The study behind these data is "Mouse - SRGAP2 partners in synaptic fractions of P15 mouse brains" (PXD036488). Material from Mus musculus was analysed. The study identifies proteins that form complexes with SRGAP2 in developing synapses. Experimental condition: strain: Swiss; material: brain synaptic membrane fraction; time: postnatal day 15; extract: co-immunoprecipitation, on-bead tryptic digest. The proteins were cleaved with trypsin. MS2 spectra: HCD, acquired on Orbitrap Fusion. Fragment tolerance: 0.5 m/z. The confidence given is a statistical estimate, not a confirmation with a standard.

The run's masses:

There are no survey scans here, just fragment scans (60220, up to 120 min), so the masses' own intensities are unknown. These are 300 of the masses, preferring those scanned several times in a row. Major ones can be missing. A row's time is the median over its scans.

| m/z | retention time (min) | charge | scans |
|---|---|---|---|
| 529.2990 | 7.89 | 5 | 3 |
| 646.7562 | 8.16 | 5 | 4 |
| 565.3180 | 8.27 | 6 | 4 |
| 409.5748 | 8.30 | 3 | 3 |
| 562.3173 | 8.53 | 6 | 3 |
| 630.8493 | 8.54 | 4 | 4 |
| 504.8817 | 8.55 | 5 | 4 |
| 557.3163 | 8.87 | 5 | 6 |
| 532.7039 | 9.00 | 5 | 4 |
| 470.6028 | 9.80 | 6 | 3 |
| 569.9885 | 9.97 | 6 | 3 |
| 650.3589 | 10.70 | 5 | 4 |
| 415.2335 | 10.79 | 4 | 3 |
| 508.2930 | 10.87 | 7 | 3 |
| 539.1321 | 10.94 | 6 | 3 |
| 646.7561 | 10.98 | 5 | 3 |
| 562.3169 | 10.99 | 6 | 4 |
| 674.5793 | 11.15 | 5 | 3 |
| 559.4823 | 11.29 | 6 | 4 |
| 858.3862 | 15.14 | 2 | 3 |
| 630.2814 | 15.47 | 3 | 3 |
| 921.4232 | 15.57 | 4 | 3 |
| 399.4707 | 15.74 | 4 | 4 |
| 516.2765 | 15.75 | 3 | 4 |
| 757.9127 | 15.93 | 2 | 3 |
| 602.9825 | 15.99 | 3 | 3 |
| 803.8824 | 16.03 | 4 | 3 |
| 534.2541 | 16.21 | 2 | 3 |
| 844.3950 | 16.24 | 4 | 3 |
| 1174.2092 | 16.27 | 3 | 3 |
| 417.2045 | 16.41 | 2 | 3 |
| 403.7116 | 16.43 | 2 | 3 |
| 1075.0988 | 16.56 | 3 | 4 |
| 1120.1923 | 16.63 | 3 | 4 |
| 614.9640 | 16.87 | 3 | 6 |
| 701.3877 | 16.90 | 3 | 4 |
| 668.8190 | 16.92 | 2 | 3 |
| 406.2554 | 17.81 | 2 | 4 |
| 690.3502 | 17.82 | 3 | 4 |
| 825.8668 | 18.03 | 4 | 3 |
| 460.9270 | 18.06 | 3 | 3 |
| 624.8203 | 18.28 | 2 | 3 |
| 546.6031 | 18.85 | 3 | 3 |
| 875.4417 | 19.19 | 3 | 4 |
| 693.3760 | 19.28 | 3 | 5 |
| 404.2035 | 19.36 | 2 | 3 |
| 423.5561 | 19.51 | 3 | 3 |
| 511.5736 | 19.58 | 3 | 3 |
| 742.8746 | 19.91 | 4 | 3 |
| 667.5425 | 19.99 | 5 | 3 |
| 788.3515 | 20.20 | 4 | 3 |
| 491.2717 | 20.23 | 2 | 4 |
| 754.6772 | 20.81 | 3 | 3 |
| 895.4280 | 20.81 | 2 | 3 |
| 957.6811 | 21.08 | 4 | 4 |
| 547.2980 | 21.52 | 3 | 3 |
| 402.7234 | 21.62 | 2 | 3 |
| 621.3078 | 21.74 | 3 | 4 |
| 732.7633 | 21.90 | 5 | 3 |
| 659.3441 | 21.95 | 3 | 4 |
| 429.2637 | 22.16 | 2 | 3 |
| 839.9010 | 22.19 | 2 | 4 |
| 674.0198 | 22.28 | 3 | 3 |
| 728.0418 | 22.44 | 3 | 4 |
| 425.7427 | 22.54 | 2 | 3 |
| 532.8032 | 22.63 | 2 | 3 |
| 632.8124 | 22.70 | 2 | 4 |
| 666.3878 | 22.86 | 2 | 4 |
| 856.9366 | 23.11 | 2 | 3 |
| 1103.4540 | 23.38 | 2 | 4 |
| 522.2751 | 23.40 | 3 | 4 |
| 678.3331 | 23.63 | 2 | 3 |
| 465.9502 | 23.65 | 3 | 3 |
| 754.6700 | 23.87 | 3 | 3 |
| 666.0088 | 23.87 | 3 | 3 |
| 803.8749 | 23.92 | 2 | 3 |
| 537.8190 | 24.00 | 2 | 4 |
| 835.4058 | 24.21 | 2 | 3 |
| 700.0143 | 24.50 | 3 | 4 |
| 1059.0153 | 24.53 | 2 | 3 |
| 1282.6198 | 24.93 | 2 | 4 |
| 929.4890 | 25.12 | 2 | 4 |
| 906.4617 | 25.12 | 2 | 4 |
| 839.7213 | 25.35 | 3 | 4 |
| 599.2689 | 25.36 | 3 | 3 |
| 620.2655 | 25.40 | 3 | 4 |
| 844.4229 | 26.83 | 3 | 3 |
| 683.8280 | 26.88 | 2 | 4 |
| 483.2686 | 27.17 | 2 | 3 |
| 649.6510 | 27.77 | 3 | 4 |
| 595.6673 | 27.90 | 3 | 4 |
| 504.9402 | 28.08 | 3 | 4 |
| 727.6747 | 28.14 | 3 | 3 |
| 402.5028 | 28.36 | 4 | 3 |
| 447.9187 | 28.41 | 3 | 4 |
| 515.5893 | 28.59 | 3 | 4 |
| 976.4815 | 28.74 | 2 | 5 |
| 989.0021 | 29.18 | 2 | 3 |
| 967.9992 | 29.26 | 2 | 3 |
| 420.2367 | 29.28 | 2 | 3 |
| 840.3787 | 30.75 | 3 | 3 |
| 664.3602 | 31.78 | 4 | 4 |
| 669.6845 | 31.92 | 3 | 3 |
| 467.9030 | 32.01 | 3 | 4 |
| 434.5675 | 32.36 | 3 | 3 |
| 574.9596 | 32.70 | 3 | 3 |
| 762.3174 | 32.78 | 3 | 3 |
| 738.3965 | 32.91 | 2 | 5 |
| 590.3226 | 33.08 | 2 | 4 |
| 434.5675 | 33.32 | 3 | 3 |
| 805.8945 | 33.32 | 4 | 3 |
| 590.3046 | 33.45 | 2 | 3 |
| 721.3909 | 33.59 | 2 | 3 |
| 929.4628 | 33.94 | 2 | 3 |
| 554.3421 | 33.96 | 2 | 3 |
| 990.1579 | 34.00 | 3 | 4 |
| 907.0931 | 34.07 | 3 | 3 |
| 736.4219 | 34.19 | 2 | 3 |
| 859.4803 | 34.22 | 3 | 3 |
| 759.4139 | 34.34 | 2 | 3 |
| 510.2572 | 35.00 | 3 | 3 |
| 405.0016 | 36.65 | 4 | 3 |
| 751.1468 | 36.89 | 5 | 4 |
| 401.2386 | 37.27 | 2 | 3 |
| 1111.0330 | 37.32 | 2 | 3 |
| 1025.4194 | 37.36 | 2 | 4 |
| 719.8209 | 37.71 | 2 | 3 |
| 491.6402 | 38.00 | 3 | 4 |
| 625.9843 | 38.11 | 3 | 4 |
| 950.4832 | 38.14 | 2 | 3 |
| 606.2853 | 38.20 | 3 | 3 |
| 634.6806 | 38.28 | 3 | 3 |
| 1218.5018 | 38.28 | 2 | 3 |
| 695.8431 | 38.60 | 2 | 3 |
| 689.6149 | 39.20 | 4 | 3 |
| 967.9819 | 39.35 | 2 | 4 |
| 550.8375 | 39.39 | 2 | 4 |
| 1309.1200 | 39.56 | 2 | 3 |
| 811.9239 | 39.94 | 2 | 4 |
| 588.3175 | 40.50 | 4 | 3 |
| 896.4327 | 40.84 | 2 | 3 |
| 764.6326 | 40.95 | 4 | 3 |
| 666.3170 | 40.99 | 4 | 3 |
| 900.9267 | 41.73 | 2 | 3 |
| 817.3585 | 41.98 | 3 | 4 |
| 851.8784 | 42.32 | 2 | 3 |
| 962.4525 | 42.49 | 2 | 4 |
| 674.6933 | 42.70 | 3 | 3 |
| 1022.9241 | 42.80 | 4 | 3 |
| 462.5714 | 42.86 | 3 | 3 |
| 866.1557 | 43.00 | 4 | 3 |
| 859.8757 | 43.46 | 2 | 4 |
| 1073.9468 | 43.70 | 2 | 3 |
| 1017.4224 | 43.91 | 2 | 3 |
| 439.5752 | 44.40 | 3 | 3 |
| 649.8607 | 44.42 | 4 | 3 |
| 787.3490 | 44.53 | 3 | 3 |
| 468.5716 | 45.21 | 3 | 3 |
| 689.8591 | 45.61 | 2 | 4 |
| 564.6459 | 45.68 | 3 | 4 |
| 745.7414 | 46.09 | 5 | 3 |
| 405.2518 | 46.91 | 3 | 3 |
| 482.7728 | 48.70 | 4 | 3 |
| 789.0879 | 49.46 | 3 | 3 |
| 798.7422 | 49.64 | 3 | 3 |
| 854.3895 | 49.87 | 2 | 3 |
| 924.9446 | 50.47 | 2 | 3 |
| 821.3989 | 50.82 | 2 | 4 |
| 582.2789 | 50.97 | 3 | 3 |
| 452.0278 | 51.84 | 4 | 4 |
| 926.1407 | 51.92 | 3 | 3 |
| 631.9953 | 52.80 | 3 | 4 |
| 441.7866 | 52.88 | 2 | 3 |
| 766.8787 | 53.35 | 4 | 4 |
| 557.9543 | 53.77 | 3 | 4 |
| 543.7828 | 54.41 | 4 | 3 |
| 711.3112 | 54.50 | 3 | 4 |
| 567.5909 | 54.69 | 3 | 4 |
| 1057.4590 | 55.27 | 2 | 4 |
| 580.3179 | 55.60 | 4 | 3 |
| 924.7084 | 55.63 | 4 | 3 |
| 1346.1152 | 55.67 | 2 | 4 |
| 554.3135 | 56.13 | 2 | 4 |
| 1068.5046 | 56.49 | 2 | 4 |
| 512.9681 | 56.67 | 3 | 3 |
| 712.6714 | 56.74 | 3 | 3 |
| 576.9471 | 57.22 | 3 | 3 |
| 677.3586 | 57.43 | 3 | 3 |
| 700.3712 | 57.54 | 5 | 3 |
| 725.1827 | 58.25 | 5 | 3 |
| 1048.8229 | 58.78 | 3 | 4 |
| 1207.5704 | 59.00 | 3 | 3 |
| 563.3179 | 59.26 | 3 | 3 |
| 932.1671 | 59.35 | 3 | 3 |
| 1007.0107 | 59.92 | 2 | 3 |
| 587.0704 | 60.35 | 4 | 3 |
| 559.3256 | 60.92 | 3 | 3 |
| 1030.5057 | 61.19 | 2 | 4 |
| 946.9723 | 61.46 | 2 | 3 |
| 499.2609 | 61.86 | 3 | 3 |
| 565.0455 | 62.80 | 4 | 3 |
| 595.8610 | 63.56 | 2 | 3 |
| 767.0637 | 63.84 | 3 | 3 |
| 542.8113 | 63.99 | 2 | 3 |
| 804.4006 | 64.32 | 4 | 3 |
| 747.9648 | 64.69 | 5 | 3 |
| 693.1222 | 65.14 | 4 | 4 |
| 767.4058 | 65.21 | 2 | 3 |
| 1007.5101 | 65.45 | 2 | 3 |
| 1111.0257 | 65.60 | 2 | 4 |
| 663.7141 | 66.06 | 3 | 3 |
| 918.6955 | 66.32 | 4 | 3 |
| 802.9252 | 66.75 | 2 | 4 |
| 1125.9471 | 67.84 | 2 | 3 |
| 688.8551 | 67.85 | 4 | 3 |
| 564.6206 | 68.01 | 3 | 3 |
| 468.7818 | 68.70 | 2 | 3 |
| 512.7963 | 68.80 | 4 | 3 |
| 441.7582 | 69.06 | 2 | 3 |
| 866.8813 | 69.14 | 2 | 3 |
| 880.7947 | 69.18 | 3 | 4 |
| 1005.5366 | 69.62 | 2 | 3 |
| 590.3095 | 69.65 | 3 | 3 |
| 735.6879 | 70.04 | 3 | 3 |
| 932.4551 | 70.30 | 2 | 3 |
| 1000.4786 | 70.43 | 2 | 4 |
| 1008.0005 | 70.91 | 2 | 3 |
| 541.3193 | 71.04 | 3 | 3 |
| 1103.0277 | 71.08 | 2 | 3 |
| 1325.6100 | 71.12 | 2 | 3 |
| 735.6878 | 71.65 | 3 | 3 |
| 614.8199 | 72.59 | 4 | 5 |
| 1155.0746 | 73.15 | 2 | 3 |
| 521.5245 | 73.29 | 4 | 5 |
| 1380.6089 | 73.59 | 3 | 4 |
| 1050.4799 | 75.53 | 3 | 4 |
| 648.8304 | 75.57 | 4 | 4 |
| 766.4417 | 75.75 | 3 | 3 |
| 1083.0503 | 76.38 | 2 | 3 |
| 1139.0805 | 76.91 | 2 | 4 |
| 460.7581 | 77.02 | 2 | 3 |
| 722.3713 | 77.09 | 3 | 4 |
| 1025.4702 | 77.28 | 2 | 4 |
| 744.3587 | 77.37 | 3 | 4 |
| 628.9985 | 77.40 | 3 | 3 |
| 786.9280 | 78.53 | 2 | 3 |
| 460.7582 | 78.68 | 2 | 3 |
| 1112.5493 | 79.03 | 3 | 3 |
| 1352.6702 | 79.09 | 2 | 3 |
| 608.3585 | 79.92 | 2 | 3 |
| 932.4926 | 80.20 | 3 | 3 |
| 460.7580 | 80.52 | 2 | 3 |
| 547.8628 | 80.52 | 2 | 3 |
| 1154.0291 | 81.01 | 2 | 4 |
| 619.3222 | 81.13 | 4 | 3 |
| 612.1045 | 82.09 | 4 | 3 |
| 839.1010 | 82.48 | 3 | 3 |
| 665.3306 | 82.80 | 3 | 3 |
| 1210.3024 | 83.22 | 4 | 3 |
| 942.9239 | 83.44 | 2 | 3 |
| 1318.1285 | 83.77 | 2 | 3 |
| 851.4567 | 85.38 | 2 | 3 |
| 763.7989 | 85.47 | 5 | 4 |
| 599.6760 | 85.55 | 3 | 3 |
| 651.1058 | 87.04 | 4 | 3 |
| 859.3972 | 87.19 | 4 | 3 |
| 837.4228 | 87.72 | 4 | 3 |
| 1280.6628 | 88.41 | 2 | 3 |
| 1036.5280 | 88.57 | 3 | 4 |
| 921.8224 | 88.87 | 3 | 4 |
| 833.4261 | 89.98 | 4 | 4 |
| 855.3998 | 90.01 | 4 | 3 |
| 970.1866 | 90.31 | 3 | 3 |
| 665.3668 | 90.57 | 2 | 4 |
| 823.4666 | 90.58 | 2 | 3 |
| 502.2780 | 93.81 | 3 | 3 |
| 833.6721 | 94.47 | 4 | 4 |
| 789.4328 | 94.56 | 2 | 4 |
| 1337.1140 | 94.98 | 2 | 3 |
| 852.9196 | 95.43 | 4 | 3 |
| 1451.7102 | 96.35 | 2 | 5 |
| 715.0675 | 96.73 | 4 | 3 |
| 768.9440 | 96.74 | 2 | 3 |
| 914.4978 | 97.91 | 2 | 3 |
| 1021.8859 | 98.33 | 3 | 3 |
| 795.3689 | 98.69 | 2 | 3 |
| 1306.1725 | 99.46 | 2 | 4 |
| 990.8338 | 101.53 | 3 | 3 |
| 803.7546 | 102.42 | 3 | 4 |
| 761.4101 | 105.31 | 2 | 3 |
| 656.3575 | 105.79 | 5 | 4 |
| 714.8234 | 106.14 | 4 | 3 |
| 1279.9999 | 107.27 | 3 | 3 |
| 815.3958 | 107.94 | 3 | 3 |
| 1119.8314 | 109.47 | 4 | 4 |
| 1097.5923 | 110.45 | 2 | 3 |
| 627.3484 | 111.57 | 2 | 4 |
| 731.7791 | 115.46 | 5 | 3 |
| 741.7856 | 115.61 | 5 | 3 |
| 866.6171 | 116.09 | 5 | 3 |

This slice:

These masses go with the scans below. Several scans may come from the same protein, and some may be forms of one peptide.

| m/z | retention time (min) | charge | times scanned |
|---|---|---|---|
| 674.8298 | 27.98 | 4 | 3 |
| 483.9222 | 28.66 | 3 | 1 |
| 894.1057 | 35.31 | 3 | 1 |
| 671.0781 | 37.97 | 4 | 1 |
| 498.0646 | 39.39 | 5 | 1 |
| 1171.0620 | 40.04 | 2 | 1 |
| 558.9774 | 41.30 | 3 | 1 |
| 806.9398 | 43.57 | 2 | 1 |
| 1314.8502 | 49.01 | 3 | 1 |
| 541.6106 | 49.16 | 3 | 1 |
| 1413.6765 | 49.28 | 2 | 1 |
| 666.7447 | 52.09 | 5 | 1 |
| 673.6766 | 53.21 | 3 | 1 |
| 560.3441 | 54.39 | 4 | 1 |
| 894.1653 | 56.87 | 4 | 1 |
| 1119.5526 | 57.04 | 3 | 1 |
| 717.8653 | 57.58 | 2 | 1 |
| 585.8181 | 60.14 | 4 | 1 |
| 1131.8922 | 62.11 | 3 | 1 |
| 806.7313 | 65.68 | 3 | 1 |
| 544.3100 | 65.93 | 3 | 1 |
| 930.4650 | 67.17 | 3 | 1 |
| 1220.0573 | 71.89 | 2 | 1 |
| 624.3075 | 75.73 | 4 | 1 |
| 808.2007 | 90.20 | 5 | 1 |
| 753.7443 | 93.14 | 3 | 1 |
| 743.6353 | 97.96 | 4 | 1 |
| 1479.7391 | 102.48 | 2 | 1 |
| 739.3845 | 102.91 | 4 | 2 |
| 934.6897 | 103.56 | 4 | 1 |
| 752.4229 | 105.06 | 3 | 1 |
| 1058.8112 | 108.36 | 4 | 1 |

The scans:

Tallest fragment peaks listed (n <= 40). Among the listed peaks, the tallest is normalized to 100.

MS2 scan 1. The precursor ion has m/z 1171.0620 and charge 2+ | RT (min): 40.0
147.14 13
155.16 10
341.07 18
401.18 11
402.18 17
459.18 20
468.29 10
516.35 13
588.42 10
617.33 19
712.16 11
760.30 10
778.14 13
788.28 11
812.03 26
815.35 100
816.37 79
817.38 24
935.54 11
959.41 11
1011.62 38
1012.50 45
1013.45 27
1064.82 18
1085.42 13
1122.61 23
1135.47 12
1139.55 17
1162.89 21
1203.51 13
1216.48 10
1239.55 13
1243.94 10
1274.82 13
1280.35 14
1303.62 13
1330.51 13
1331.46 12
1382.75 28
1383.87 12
Fragment matches: 147.14 y1; 402.18 y4; 459.18 y5; 516.35 y6; 617.33 y7; 815.35 y9; 1011.62 y11; 1139.55 y12; 1382.75 y15; 959.41 b10; 1330.51 b14; 1122.61 y12-17; 1085.42 b12-18; 1331.46 b14 isotope; 1383.87 y15 isotope
Peptide candidates:
1. STDSLDGPGEGSVQPVPTTGGPGTK [highly likely, 90%]

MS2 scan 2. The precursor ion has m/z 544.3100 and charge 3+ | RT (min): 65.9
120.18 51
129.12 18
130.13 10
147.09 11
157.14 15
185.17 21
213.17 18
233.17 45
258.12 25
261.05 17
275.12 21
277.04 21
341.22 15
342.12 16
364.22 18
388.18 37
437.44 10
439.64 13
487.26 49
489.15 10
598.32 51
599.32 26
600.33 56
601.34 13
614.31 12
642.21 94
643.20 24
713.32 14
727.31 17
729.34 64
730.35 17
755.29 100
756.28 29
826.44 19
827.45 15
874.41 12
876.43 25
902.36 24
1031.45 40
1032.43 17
Fragment matches: 147.09 y1; 275.12 y2; 388.18 y3; 487.26 y4; 600.33 y5; 729.34 y6; 876.43 y7; 185.17 b2; 341.22 b3; 642.21 b6; 755.29 b7; 902.36 b8; 1031.45 b9; 258.12 y2-17; 157.14 a2; 614.31 a6; 129.12 y1-18 or y2-18^2+; 120.18 imm. F; 601.34 y5 isotope; 643.20 b6 isotope; 730.35 y6 isotope; 756.28 b7 isotope; 1032.43 b9 isotope
Peptide candidates:
1. ALRDGELFEIVIQK [almost certain, 99%]

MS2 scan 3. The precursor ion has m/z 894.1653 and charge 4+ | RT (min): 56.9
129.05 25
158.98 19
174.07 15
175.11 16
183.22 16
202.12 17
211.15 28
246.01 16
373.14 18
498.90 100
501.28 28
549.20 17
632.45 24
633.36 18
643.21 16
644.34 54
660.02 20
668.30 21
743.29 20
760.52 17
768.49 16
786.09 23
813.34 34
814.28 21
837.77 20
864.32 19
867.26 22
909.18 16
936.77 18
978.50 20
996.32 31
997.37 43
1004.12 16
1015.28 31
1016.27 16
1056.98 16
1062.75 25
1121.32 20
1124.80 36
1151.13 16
Fragment matches: 373.14 y3; 644.34 y6; 837.77 y15^2+; 1062.75 y28^3+; 1124.80 y29^3+; 202.12 b2; 129.05 y1-18; 174.07 a2; 668.30 y12^2+ or y18^3+; 743.29 y7 or b6; 158.98 imm. W
Peptide candidates:
1. NSWNQIHFSNSQQDLVTHTNESFDVPSSPEK with an M+1 precursor [highly likely, 85%]

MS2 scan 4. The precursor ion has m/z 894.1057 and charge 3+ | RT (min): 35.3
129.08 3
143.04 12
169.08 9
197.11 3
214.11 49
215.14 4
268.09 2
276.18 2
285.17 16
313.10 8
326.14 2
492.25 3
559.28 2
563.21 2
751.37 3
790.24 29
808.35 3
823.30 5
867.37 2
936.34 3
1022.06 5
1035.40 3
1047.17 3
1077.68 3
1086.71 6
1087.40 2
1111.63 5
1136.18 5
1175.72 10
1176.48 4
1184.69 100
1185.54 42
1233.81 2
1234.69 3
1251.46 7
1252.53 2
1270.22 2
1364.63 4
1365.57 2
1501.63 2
Fragment matches: 276.18 y2; 492.25 y4; 563.21 y5; 808.35 y7; 936.34 y8; 1035.40 y9; 1251.46 y11; 1364.63 y12; 1501.63 y13; 751.37 y13^2+; 1022.06 y17^2+; 1136.18 y19^2+; 1184.69 y20^2+; 143.04 b2; 214.11 b3; 313.10 b4; 129.08 y1-18; 1175.72 y20-18^2+; 285.17 a4; 790.24 y7-18 or y20^3+; 1252.53 y11 isotope; 1365.57 y12 isotope
Peptide candidates:
1. AAAVPVEFKEHHLSEVQNMASEEK [almost certain, 99%]

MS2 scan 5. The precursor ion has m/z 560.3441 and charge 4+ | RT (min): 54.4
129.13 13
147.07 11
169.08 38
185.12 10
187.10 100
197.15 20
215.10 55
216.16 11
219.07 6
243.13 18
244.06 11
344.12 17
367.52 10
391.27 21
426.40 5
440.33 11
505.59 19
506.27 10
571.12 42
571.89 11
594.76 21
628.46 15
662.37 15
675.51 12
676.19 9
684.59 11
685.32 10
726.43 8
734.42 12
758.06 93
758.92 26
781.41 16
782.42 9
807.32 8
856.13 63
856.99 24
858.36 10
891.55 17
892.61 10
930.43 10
Fragment matches: 147.07 y1; 781.41 y7; 391.27 y7^2+; 758.06 y14^2+; 807.32 y15^2+; 856.13 y16^2+; 571.12 y16^3+; 594.76 y17^3+; 675.51 y19^3+; 215.10 b2; 344.12 b3; 129.13 y1-18; 243.13 y2-17; 197.15 b2-18; 187.10 a2; 891.55 y17^2+ or y8-18; 782.42 y7 isotope
Peptide candidates:
1. TLELAPVPPRASPKPPTLIIK [almost certain, 99%]

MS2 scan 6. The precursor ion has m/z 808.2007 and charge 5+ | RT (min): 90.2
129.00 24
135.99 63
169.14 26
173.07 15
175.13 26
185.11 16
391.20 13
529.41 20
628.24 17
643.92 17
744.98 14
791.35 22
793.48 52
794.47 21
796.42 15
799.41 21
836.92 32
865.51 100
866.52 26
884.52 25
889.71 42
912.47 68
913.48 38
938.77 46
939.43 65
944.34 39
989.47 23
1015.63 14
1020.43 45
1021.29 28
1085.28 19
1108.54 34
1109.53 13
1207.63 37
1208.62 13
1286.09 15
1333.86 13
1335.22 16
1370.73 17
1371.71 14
Fragment matches: 175.13 y1; 643.92 y11^2+; 744.98 y13^2+; 793.48 y14^2+; 836.92 y15^2+; 865.51 y16^2+; 938.77 y17^2+; 1020.43 y18^2+; 1333.86 y24^2+; 889.71 y24^3+; 944.34 y25^3+; 799.41 b7; 912.47 b8; 1108.54 b10; 1207.63 b11; 1370.73 b12; 173.07 a2; 884.52 a8; 135.99 imm. Y; 913.48 b8 isotope; 1109.53 b10 isotope; 1208.62 b11 isotope; 1371.71 b12 isotope
Peptide candidates:
1. SLLDRLTIPVVYPDGTEQYFGSPSDMASTAEHIRDR [highly likely, 90%]

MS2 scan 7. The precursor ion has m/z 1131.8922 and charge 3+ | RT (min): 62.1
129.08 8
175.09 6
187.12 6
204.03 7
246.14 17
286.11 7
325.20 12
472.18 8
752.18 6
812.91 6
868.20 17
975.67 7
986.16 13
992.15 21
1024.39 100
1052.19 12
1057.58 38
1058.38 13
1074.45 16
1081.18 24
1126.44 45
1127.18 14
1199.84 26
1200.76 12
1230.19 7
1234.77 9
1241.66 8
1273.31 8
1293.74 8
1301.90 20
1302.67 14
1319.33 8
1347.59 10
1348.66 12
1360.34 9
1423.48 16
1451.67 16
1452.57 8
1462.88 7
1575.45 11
Fragment matches: 175.09 y1; 246.14 y2; 472.18 y4; 1348.66 y16; 975.67 y21^2+; 1024.39 y22^2+; 1199.84 y25^2+; 1273.31 y26^2+; 1301.90 y27^2+; 1423.48 y29^2+; 992.15 y30^3+; 1057.58 y32^3+; 1234.77 b11; 1347.59 b12; 1241.66 b24^2+; 1127.18 b21-18^2+; 868.20 y27^3+ or b15^2+
Peptide candidates:
1. (pyro)-QLPVQQDGFHTLPYQRGPAGPGPGPGSGAAPEAR [highly likely, 90%]

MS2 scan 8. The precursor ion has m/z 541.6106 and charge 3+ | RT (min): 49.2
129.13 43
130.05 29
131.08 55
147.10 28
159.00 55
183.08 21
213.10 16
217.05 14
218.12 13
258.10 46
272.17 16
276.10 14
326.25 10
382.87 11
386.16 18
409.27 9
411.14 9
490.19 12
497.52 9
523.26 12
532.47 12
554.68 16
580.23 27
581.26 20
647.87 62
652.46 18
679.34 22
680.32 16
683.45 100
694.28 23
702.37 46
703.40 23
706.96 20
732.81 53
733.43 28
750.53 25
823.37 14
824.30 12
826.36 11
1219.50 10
Fragment matches: 147.10 y1; 276.10 y2; 694.28 y6; 490.19 y8^2+; 554.68 y9^2+; 647.87 y10^2+; 683.45 y11^2+; 732.81 y12^2+; 258.10 b3; 129.13 y1-18; 131.08 a2
Peptide candidates:
1. SAVAWEERFSALEK [almost certain, 99%]

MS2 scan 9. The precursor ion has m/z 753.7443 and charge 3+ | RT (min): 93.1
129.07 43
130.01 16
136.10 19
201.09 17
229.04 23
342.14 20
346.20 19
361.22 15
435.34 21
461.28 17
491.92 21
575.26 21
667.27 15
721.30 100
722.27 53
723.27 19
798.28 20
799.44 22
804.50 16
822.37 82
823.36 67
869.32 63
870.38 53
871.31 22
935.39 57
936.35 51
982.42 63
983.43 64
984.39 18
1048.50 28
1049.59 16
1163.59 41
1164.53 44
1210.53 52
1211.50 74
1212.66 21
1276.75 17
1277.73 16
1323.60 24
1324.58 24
Fragment matches: 346.20 y3; 461.28 y4; 721.30 y6; 361.22 y6^2+; 822.37 y7; 935.39 y8; 1048.50 y9; 1163.59 y10; 1276.75 y11; 667.27 b5; 798.28 b6; 869.32 b7; 435.34 b7^2+; 982.42 b8; 491.92 b8^2+; 1210.53 b10; 1323.60 b11; 129.07 y1-18; 983.43 b17-18^2+; 136.10 imm. Y; 722.27 y6 isotope; 1049.59 y9 isotope; 1277.73 y11 isotope; 1324.58 b11 isotope
Peptide candidates:
1. KEVYFMAIIDILTPYDAKK with an M+1 precursor [highly likely, 90%]

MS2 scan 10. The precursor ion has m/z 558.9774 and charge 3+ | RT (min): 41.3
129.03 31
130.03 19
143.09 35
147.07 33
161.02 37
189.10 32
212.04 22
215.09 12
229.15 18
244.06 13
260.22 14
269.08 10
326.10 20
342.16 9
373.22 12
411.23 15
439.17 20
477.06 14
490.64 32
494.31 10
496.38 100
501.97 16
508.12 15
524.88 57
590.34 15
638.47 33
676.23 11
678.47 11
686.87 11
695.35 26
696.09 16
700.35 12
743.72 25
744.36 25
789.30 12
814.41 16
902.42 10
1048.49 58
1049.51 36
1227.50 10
Fragment matches: 147.07 y1; 260.22 y2; 373.22 y3; 814.41 y7; 1048.49 y9; 524.88 y9^2+; 638.47 y12^2+; 695.35 y13^2+; 743.72 y14^2+; 496.38 y14^3+; 189.10 b2; 229.15 b5^2+; 129.03 y1-18; 439.17 b5-18; 161.02 a2; 686.87 y13-17^2+ or y13-18^2+; 1049.51 y9 isotope
Peptide candidates:
1. STPNGGIPHDNLVLIK [almost certain, 99%]

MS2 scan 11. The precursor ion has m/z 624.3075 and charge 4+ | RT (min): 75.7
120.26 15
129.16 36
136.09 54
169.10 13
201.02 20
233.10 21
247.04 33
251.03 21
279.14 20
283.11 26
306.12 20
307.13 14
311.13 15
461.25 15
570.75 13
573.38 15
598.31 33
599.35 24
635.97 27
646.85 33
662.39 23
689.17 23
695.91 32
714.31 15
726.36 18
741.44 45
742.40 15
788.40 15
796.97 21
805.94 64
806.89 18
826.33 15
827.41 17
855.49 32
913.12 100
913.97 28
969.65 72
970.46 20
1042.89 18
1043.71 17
Fragment matches: 461.25 y4; 662.39 y11^2+; 741.44 y13^2+; 805.94 y14^2+; 855.49 y15^2+; 570.75 y15^3+; 913.12 y16^2+; 969.65 y17^2+; 646.85 y17^3+; 1042.89 y18^2+; 695.91 y18^3+; 788.40 y20^3+; 247.04 b2; 279.14 b4^2+; 635.97 b16^3+; 796.97 y14-18^2+; 689.17 y6 or y12-18^2+; 120.26 imm. F; 136.09 imm. Y
Peptide candidates:
1. MDYFLDVESAHRLLDVESAQR [almost certain, 99%]

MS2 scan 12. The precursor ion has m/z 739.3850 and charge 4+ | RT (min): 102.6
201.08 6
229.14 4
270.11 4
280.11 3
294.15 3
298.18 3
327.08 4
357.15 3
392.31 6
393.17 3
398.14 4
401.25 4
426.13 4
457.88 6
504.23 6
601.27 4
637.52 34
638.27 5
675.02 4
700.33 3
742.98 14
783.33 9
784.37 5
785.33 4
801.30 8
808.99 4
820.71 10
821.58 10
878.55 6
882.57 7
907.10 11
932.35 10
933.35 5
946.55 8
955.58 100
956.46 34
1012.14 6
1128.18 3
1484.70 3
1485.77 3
Fragment matches: 294.15 y2; 1484.70 y13; 742.98 y13^2+; 878.55 y16^2+; 907.10 y17^2+; 955.58 y18^2+; 637.52 y18^3+; 1012.14 y19^2+; 1128.18 y21^2+; 229.14 b2; 357.15 b4; 601.27 b6; 700.33 b7; 801.30 b8; 932.35 b9; 201.08 a2; 783.33 b8-18 or y14-18^2+; 820.71 y7 or y15^2+; 946.55 y18-18^2+ or y27-18^3+; 933.35 b9 isotope; 1485.77 y13 isotope
Peptide candidates:
1. VEGAFPVTMLPGDGVGPELMHAVKEVFK [almost certain, 99%]

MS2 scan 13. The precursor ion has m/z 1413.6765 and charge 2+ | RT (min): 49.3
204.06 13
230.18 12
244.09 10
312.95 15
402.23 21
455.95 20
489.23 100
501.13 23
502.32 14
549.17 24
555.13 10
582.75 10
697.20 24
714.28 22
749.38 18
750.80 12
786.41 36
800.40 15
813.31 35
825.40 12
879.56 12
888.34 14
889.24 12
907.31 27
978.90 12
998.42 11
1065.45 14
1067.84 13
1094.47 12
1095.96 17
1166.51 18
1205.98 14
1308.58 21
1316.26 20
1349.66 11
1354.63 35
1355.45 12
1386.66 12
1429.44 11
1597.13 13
Fragment matches: 549.17 y5; 749.38 y7; 1065.45 y10; 1166.51 y11; 1354.63 y13; 402.23 b4; 501.13 b5; 714.28 b7; 813.31 b8; 998.42 y19-18^2+; 697.20 b7-17; 1355.45 y13 isotope
Peptide candidates:
1. ASENVVNVNTTEDVSTTSTQSLTAETK [highly likely, 90%]

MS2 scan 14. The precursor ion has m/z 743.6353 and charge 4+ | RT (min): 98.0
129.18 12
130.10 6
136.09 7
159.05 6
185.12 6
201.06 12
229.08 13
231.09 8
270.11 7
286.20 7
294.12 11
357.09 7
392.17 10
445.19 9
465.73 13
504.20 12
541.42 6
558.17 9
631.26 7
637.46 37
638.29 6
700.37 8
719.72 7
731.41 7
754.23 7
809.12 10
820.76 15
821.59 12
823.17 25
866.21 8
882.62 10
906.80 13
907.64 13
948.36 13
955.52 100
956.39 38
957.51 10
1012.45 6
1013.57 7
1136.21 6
Fragment matches: 294.12 y2; 957.51 y8; 906.80 y17^2+; 955.52 y18^2+; 637.46 y18^3+; 1012.45 y19^2+; 1136.21 y21^2+; 823.17 y23^3+; 229.08 b2; 286.20 b3; 357.09 b4; 504.20 b5; 700.37 b7; 948.36 b9; 731.41 y6-18; 201.06 a2; 820.76 y15^2+ or b17^2+
Peptide candidates:
1. VEGAFPVTM(ox)LPGDGVGPELMHAVKEVFK with an M+1 precursor [highly likely, 90%]

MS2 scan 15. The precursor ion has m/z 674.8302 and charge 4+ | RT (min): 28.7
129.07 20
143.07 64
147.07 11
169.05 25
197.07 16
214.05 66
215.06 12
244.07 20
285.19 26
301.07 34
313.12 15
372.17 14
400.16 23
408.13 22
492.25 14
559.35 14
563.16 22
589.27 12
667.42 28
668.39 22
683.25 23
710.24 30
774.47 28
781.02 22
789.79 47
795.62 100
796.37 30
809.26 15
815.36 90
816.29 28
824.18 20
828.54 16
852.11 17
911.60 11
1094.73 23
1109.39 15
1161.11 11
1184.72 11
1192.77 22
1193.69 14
Against scan 4, this peptide measures about 16.00 Da heavier. Shared peaks include scan 4's b2, b3, b4, y4 and y5. Shifted by that mass, divided by the ion's charge: that scan's y7 to 824.18, y20^2+ to 1192.77.
Fragment matches: 147.07 y1; 492.25 y4; 563.16 y5; 710.24 y6; 824.18 y7; 1094.73 y18^2+; 1192.77 y20^2+; 795.62 y20^3+; 852.11 y22^3+; 143.07 b2; 214.05 b3; 313.12 b4; 129.07 y1-18
Peptide candidates:
1. AAAVPVEFKEHHLSEVQNM(ox)ASEEK [highly likely, 90%]

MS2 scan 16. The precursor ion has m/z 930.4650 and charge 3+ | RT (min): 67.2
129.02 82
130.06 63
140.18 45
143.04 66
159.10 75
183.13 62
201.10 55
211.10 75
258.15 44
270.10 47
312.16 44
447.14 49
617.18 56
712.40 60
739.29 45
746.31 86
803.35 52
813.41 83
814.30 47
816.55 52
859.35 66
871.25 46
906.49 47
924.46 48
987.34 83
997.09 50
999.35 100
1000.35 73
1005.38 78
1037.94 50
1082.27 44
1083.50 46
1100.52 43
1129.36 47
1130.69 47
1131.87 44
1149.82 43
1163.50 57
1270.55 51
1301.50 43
Fragment matches: 447.14 y4; 617.18 y6; 746.31 y7; 859.35 y8; 987.34 y9; 1100.52 y10; 1149.82 y21^2+; 159.10 b2; 258.15 b3; 1005.38 b10; 129.02 y1-18; 924.46 parent-18^3+
Peptide candidates:
1. SAVFSDAQKAPELSEEIQLEAVDNAK [highly likely, 90%]

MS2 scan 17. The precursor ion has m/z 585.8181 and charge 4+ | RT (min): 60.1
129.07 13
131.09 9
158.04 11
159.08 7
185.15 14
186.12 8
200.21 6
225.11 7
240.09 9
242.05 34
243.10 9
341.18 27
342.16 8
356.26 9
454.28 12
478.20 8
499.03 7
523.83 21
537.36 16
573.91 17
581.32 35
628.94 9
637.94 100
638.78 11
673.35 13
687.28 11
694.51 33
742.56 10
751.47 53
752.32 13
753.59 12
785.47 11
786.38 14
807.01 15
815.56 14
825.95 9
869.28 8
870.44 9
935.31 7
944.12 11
Fragment matches: 523.83 y8^2+; 637.94 y10^2+; 694.51 y11^2+; 751.47 y12^2+; 815.56 y13^2+; 944.12 y15^2+; 242.05 b2; 341.18 b3; 454.28 b4; 129.07 y1-18; 786.38 y6-18; 628.94 y10-18^2+; 742.56 y12-18^2+; 870.44 y14-18^2+; 225.11 b2-17
Peptide candidates:
1. LQVIEQQNIIDELTRDREK [almost certain, 99%]

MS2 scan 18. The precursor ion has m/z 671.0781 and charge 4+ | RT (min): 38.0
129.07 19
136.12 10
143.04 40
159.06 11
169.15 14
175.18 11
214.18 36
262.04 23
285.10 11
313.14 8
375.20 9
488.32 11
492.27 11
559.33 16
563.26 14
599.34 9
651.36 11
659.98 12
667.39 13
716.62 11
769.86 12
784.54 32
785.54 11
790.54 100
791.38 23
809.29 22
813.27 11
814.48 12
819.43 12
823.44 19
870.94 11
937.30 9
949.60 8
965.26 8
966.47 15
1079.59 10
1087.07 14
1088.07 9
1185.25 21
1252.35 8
Relative to scan 4, the neutral mass is about 0.99 Da heavier. Recurring here: that scan's b2, b3, b4, y4 and y5.
Fragment matches: 492.27 y4; 563.26 y5; 809.29 y7; 937.30 y8; 1185.25 y20^2+; 790.54 y20^3+; 870.94 y23^3+; 143.04 b2; 214.18 b3; 313.14 b4; 129.07 y1-18; 784.54 y20-18^3+; 814.48 b15-18^2+; 823.44 b15^2+ or y21^3+
Peptide candidates:
1. AAAVPVEFKEHHLSEVQN(deam)MASEEK [highly likely, 90%]

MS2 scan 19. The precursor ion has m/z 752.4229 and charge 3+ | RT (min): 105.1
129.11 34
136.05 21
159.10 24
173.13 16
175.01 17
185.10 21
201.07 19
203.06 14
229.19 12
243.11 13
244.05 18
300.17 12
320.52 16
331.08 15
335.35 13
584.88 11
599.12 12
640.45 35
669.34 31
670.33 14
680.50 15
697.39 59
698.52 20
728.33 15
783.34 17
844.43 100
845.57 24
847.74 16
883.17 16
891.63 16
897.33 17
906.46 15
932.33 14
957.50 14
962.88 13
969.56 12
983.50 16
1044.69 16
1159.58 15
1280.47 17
Fragment matches: 244.05 y2; 331.08 y3; 640.45 y6; 697.39 y7; 844.43 y8; 957.50 y9; 1044.69 y10; 1159.58 y11; 243.11 b2; 983.50 b9; 906.46 b17^2+; 962.88 b18^2+; 129.11 y1-18; 698.52 y7 isotope; 845.57 y8 isotope
Peptide candidates:
1. IEKLPSISDLDSIFGPVLSPK [almost certain, 99%]

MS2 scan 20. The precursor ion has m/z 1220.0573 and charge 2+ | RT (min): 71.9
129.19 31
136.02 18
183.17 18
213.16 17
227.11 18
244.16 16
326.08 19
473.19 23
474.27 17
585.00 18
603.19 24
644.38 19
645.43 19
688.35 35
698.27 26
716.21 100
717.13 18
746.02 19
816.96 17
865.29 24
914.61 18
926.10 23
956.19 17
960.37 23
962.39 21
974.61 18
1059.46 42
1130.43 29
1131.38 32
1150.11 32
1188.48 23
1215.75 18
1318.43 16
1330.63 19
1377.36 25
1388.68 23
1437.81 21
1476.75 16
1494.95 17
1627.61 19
Fragment matches: 865.29 y8; 603.19 b5; 716.21 b6; 960.37 b8; 1059.46 b9; 1188.48 b10; 645.43 b11^2+; 1388.68 b12; 698.27 b6-18; 688.35 a6; 717.13 b6 isotope
Peptide candidates:
1. TDKEEIPFVETVSVNDDNTSEA [highly likely, 90%]

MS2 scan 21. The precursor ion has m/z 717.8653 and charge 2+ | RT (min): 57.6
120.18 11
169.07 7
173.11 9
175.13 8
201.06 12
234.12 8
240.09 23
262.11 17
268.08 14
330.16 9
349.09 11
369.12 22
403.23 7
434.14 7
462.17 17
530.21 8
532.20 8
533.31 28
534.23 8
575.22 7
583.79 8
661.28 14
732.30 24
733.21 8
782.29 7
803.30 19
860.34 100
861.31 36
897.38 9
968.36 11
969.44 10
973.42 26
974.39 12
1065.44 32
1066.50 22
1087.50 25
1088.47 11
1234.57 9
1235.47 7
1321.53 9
Fragment matches: 175.13 y1; 403.23 y3; 532.20 y4; 661.28 y5; 732.30 y6; 803.30 y7; 860.34 y8; 973.42 y9; 1087.50 y10; 1234.57 y11; 1321.53 y12; 201.06 b2; 462.17 b4; 575.22 b5; 330.16 b3-18; 173.11 a2; 434.14 a4; 120.18 imm. F; 733.21 y6 isotope; 861.31 y8 isotope; 974.39 y9 isotope; 1088.47 y10 isotope; 1235.47 y11 isotope
Peptide candidates:
1. ISFNLGAAEEVER [almost certain, 99%]

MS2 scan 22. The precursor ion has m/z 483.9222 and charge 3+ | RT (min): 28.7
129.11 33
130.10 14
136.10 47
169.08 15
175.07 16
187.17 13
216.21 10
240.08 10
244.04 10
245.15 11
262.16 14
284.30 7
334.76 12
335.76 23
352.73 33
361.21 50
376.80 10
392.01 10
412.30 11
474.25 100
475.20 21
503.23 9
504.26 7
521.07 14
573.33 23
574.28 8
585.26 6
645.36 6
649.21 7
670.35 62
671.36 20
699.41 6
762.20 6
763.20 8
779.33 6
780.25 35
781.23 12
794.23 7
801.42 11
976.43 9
Fragment matches: 175.07 y1; 262.16 y2; 361.21 y3; 474.25 y4; 573.33 y5; 670.35 y6; 335.76 y6^2+; 801.42 y7; 521.07 b5; 649.21 b6; 780.25 b7; 976.43 b9; 244.04 y2-18; 245.15 y2-17; 503.23 b5-18; 762.20 b7-18; 136.10 imm. Y; 475.20 y4 isotope; 574.28 y5 isotope; 671.36 y6 isotope; 781.23 b7 isotope
Peptide candidates:
1. GGYDQKMPVIVSR [almost certain, 99%]

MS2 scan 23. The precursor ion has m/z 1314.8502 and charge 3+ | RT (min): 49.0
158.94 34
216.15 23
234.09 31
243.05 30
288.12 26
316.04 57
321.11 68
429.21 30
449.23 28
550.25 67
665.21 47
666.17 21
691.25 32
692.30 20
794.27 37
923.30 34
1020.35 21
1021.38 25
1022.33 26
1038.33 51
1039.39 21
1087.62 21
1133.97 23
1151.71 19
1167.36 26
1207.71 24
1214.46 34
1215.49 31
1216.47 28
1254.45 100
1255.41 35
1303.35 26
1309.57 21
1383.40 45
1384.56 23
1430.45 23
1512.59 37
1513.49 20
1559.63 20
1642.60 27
Fragment matches: 234.09 y2; 321.11 y3; 449.23 y4; 550.25 y5; 665.21 y6; 794.27 y7; 923.30 y8; 1038.33 y9; 1167.36 y10; 1254.45 y11; 1383.40 y12; 1512.59 y13; 316.04 b2; 429.21 b3; 691.25 b5; 1214.46 b9; 1430.45 b11; 1559.63 b12; 1087.62 b17^2+; 1151.71 b18^2+; 1020.35 y9-18; 288.12 a2; 216.15 y2-18 or y4-18^2+; 1021.38 y9-17 or b16-18^2+; 158.94 imm. W; 666.17 y6 isotope; 1039.39 y9 isotope; 1215.49 b9 isotope; 1255.41 y11 isotope; 1384.56 y12 isotope; 1513.49 y13 isotope
Peptide candidates:
1. WELFDQHEESEEEENQNQEEESEDEEDTQSSK [almost certain, 99%]

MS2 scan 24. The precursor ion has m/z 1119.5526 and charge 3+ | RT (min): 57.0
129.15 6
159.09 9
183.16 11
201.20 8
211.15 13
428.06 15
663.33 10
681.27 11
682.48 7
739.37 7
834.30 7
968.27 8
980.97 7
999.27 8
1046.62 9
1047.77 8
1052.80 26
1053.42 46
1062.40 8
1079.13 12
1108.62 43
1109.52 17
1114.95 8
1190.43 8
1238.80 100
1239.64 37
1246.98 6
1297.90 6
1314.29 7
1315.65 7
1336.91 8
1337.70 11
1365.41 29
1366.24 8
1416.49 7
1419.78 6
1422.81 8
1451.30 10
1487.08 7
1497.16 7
Fragment matches: 1062.40 y11; 1315.65 y13; 1108.62 y22^2+; 739.37 y22^3+; 1190.43 y23^2+; 1238.80 y24^2+; 1336.91 y26^2+; 1365.41 y27^2+; 1422.81 y28^2+; 1451.30 y29^2+; 1487.08 y30^2+; 1052.80 y32^3+; 201.20 b2; 129.15 y1-18; 183.16 b2-18; 1337.70 b27-18^2+; 428.06 a5
Peptide candidates:
1. AEPSAGDGPVPYPQSSGSLIMPRPNSVAATSSTK [highly likely, 90%]

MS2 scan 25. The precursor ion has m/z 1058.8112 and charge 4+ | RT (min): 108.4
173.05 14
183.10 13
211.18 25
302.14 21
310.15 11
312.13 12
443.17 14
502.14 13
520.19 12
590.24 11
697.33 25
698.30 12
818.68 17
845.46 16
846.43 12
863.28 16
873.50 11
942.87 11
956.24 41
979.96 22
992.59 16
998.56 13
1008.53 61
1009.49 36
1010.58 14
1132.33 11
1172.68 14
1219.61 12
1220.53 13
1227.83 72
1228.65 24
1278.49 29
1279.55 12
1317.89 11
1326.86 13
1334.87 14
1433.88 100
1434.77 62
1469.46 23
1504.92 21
Fragment matches: 1227.83 y21^2+; 1278.49 y22^2+; 1334.87 y23^2+; 1433.88 y25^2+; 956.24 y25^3+; 1469.46 y26^2+; 979.96 y26^3+; 1504.92 y27^2+; 173.05 b2; 302.14 b3; 520.19 b5; 863.28 b8; 502.14 b5-18; 845.46 b8-18
Peptide candidates:
1. TAEFAPFVVFIAAPTITPGLNEDESLQRLQKESDVLQR with an M+2 precursor [highly likely, 90%]

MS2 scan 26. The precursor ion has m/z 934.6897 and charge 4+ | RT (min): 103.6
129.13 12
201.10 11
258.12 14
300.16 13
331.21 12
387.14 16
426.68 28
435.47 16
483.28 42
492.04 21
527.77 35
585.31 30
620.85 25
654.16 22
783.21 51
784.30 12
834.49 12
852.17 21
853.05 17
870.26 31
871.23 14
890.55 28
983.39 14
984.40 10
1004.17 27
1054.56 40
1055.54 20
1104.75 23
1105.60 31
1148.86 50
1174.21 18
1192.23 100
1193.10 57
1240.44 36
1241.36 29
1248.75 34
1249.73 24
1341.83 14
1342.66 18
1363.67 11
Fragment matches: 331.21 y3; 1363.67 y11; 890.55 y15^2+; 1004.17 y17^2+; 1054.56 y18^2+; 1104.75 y19^2+; 1148.86 y20^2+; 1192.23 y21^2+; 1248.75 y22^2+; 1341.83 y24^2+; 654.16 b6; 783.21 b7; 870.26 b8; 435.47 b8^2+; 983.39 b9; 492.04 b9^2+; 527.77 b10^2+; 585.31 b11^2+; 1240.44 b12; 620.85 b12^2+; 129.13 y1-18; 852.17 b8-18; 784.30 b7 isotope; 871.23 b8 isotope; 984.40 b9 isotope; 1241.36 b12 isotope
Peptide candidates:
1. HSDNEAESLADALSSTTNILTSDLFEEEKQESPK [highly likely, 90%]

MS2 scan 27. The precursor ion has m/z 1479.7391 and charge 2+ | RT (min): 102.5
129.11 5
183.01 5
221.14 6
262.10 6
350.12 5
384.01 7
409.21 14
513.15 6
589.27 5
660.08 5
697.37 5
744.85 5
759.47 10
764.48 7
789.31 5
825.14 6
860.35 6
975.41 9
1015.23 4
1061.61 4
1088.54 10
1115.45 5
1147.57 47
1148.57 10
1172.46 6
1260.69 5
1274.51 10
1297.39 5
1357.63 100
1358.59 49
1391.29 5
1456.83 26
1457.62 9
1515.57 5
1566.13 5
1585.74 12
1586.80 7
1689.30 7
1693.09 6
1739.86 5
Fragment matches: 262.10 y2; 409.21 y3; 764.48 y6; 1147.57 y10; 1260.69 y11; 1357.63 y12; 1456.83 y13; 1585.74 y14; 759.47 b8; 860.35 b9; 975.41 b10; 1088.54 b11; 1274.51 b13; 1148.57 y10 isotope; 1358.59 y12 isotope; 1586.80 y14 isotope
Peptide candidates:
1. VSTAAAEETDIDAVEVPLPGNDILEFSR [highly likely, 90%]

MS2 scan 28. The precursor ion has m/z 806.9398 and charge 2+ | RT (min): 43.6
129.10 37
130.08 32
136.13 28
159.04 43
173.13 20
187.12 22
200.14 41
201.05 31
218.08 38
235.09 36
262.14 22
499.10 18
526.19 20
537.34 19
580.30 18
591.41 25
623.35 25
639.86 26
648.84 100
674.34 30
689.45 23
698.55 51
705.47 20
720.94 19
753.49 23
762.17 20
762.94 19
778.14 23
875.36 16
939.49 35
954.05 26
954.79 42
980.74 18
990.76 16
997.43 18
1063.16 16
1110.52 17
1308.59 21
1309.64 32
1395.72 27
Fragment matches: 218.08 y2; 939.49 y9; 235.09 b2; 674.34 b6; 997.43 b9; 1110.52 b10; 591.41 b11^2+; 648.84 b12^2+; 1395.72 b13; 698.55 b13^2+; 200.14 y2-18; 753.49 b7-18 or b14-18^2+
Peptide candidates:
1. HPKTPLPPELADVQA [almost certain, 99%]

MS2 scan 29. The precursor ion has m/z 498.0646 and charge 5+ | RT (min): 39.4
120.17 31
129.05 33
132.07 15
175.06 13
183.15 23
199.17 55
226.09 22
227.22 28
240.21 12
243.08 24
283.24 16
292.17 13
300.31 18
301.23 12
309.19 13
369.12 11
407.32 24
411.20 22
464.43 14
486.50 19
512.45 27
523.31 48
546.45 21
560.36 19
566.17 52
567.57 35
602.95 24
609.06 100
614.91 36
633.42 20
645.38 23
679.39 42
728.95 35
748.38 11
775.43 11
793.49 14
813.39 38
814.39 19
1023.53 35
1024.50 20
Fragment matches: 175.06 y1; 546.45 y8^2+; 679.39 y10^2+; 486.50 y11^3+; 226.09 b2; 283.24 b3; 411.20 b4; 645.38 b6; 614.91 y14^3+ or y9^2+; 728.95 y11^2+ or b18^3+; 120.17 imm. F
Peptide candidates:
1. KPGQSFQEQVEHYRDKLLQR [almost certain, 99%]

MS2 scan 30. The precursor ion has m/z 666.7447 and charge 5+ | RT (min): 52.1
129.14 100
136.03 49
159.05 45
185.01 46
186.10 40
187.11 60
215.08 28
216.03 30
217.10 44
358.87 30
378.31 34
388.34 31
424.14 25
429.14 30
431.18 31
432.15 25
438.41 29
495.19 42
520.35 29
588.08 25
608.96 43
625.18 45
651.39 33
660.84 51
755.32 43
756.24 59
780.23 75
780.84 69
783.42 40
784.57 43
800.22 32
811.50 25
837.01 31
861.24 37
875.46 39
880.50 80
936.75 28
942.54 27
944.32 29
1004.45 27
Fragment matches: 861.24 y7; 431.18 y7^2+; 837.01 y14^2+; 880.50 y15^2+; 936.75 y16^2+; 625.18 y16^3+; 783.42 y20^3+; 495.19 b5; 780.84 b22^3+ or y13^2+
Peptide candidates:
1. GKPPDVSTEAFLTNLSIPSKQEESVENKER [highly likely, 90%]

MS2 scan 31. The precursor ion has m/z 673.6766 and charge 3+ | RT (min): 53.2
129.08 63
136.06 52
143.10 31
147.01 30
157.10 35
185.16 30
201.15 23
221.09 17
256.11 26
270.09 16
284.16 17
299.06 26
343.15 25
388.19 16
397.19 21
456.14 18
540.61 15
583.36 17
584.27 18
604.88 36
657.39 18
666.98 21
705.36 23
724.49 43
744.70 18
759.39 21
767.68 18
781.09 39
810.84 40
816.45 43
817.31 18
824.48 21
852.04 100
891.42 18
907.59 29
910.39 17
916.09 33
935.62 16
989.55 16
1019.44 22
Fragment matches: 147.01 y1; 284.16 y2; 397.19 y3; 666.98 y11^2+; 724.49 y12^2+; 781.09 y13^2+; 816.45 y14^2+; 852.04 y15^2+; 916.09 y16^2+; 388.19 b4; 129.08 y1-18; 299.06 b3-18; 136.06 imm. Y
Peptide candidates:
1. STQAALDSAYRELTDLHK [almost certain, 99%]

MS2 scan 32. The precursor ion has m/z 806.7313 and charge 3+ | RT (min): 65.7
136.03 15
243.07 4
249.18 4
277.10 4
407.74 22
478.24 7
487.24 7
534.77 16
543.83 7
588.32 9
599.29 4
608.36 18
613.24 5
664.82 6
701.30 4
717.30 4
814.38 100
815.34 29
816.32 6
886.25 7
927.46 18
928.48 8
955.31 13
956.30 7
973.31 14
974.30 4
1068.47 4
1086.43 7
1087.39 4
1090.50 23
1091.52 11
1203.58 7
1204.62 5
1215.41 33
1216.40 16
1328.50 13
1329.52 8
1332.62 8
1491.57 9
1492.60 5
Fragment matches: 588.32 y5; 717.30 y6; 814.38 y7; 407.74 y7^2+; 927.46 y8; 1090.50 y9; 1203.58 y10; 1332.62 y11; 243.07 b5^2+; 613.24 b6; 886.25 b9; 973.31 b10; 487.24 b10^2+; 1086.43 b11; 543.83 b11^2+; 1215.41 b12; 608.36 b12^2+; 1328.50 b13; 664.82 b13^2+; 1491.57 b14; 955.31 b10-18; 1068.47 b11-18; 534.77 b11-18^2+; 599.29 b12-18^2+; 136.03 imm. Y; 815.34 y7 isotope; 928.48 y8 isotope; 956.30 b10-18 isotope; 974.30 b10 isotope; 1087.39 b11 isotope; 1091.52 y9 isotope; 1204.62 y10 isotope; 1216.40 b12 isotope; 1329.52 b13 isotope; 1492.60 b14 isotope
Peptide candidates:
1. HSSATESADSIEIYIPEAQTRL [almost certain, 99%]

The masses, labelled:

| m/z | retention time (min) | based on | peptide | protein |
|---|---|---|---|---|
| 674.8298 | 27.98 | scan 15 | AAAVPVEFKEHHLSEVQNM(ox)ASEEK | Idh3b |
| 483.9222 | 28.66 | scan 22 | GGYDQKMPVIVSR | Ptpn4 |
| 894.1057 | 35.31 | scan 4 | AAAVPVEFKEHHLSEVQNMASEEK | Idh3b |
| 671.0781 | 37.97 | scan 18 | AAAVPVEFKEHHLSEVQN(deam)MASEEK | Idh3b |
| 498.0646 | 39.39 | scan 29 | KPGQSFQEQVEHYRDKLLQR | U2surp |
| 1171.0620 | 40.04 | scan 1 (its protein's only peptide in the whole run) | STDSLDGPGEGSVQPVPTTGGPGTK | Arhgap33 (rests on one peptide) |
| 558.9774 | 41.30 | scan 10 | STPNGGIPHDNLVLIK | Ptpn4 |
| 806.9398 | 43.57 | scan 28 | HPKTPLPPELADVQA | Znf706 |
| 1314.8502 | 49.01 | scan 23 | WELFDQHEESEEEENQNQEEESEDEEDTQSSK | U2surp |
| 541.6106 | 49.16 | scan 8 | SAVAWEERFSALEK | Sptbn2 |
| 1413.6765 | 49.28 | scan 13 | ASENVVNVNTTEDVSTTSTQSLTAETK | Tmf1 |
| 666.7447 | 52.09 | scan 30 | GKPPDVSTEAFLTNLSIPSKQEESVENKER | Phf3 |
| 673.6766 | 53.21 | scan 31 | STQAALDSAYRELTDLHK | Tmf1 |
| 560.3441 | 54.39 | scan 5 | TLELAPVPPRASPKPPTLIIK | Dlgap3 |
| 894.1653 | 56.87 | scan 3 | NSWNQIHFSNSQQDLVTHTNESFDVPSSPEK with an M+1 precursor | Ptpn4 |
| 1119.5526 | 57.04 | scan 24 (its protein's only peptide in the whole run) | AEPSAGDGPVPYPQSSGSLIMPRPNSVAATSSTK | Tanc1 (rests on one peptide) |
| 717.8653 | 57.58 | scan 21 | ISFNLGAAEEVER | Phactr1 |
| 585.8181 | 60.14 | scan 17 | LQVIEQQNIIDELTRDREK | Jakmip2 |
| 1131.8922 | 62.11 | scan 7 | (pyro)-QLPVQQDGFHTLPYQRGPAGPGPGPGSGAAPEAR | Dlgap3 |
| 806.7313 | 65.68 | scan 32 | HSSATESADSIEIYIPEAQTRL | Dlgap3 |
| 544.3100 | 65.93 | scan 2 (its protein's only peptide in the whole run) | ALRDGELFEIVIQK | Neurl4 (rests on one peptide) |
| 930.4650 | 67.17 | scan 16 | SAVFSDAQKAPELSEEIQLEAVDNAK | Champ1 |
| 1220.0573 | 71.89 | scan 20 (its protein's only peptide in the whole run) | TDKEEIPFVETVSVNDDNTSEA | Nrip3 (rests on one peptide) |
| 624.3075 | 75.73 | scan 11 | MDYFLDVESAHRLLDVESAQR | Phactr1 |
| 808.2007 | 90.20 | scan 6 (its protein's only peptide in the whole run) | SLLDRLTIPVVYPDGTEQYFGSPSDMASTAEHIRDR | Sestd1 (rests on one peptide) |
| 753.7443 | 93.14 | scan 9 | KEVYFMAIIDILTPYDAKK with an M+1 precursor | Pip4k2b |
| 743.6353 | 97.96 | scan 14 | VEGAFPVTM(ox)LPGDGVGPELMHAVKEVFK with an M+1 precursor | Idh3b |
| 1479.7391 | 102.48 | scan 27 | VSTAAAEETDIDAVEVPLPGNDILEFSR | Nos1ap |
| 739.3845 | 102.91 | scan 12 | VEGAFPVTMLPGDGVGPELMHAVKEVFK | Idh3b |
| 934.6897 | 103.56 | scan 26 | HSDNEAESLADALSSTTNILTSDLFEEEKQESPK | Phf3 |
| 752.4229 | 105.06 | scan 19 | IEKLPSISDLDSIFGPVLSPK | Sgip1 |
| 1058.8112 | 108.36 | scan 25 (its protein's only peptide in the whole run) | TAEFAPFVVFIAAPTITPGLNEDESLQRLQKESDVLQR with an M+2 precursor | Cask (rests on one peptide) |

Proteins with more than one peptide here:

- Scans 3, 10 and 22: 3 peptides of Tyrosine-protein phosphatase non-receptor type 4 (Ptpn4, Q9WU22). These scans cover residues 473-519 and 534-546 of its 926 residues.
- Scans 4, 12, 14, 15 and 18: 2 peptides of Isocitrate dehydrogenase [NAD] subunit, mitochondrial (Idh3b, Q91VA7). These scans cover residues 44-95 of its 384 residues.
- Scans 5, 7 and 32: 3 peptides of Disks large-associated protein 3 (Dlgap3, Q6PFD5). These scans cover residues 129-162, 592-612 and 956-977 of its 977 residues.
- Scans 11 and 21: 2 peptides of Phosphatase and actin regulator 1 (Phactr1, Q2M3X8). These scans cover residues 6-26 and 77-89 of its 580 residues.
- Scans 13 and 31: 2 peptides of TATA element modulatory factor (Tmf1, B9EKI3). These scans cover residues 193-219 and 653-670 of its 1091 residues.
- Scans 23 and 29: 2 peptides of U2 snRNP-associated SURP motif-containing protein (U2surp, Q6NV83). These scans cover residues 779-810 and 866-885 of its 1029 residues.
- Scans 26 and 30: 2 peptides of PHD finger protein 3 (Phf3, B2RQG2). These scans cover residues 1126-1159 and 1540-1569 of its 2025 residues.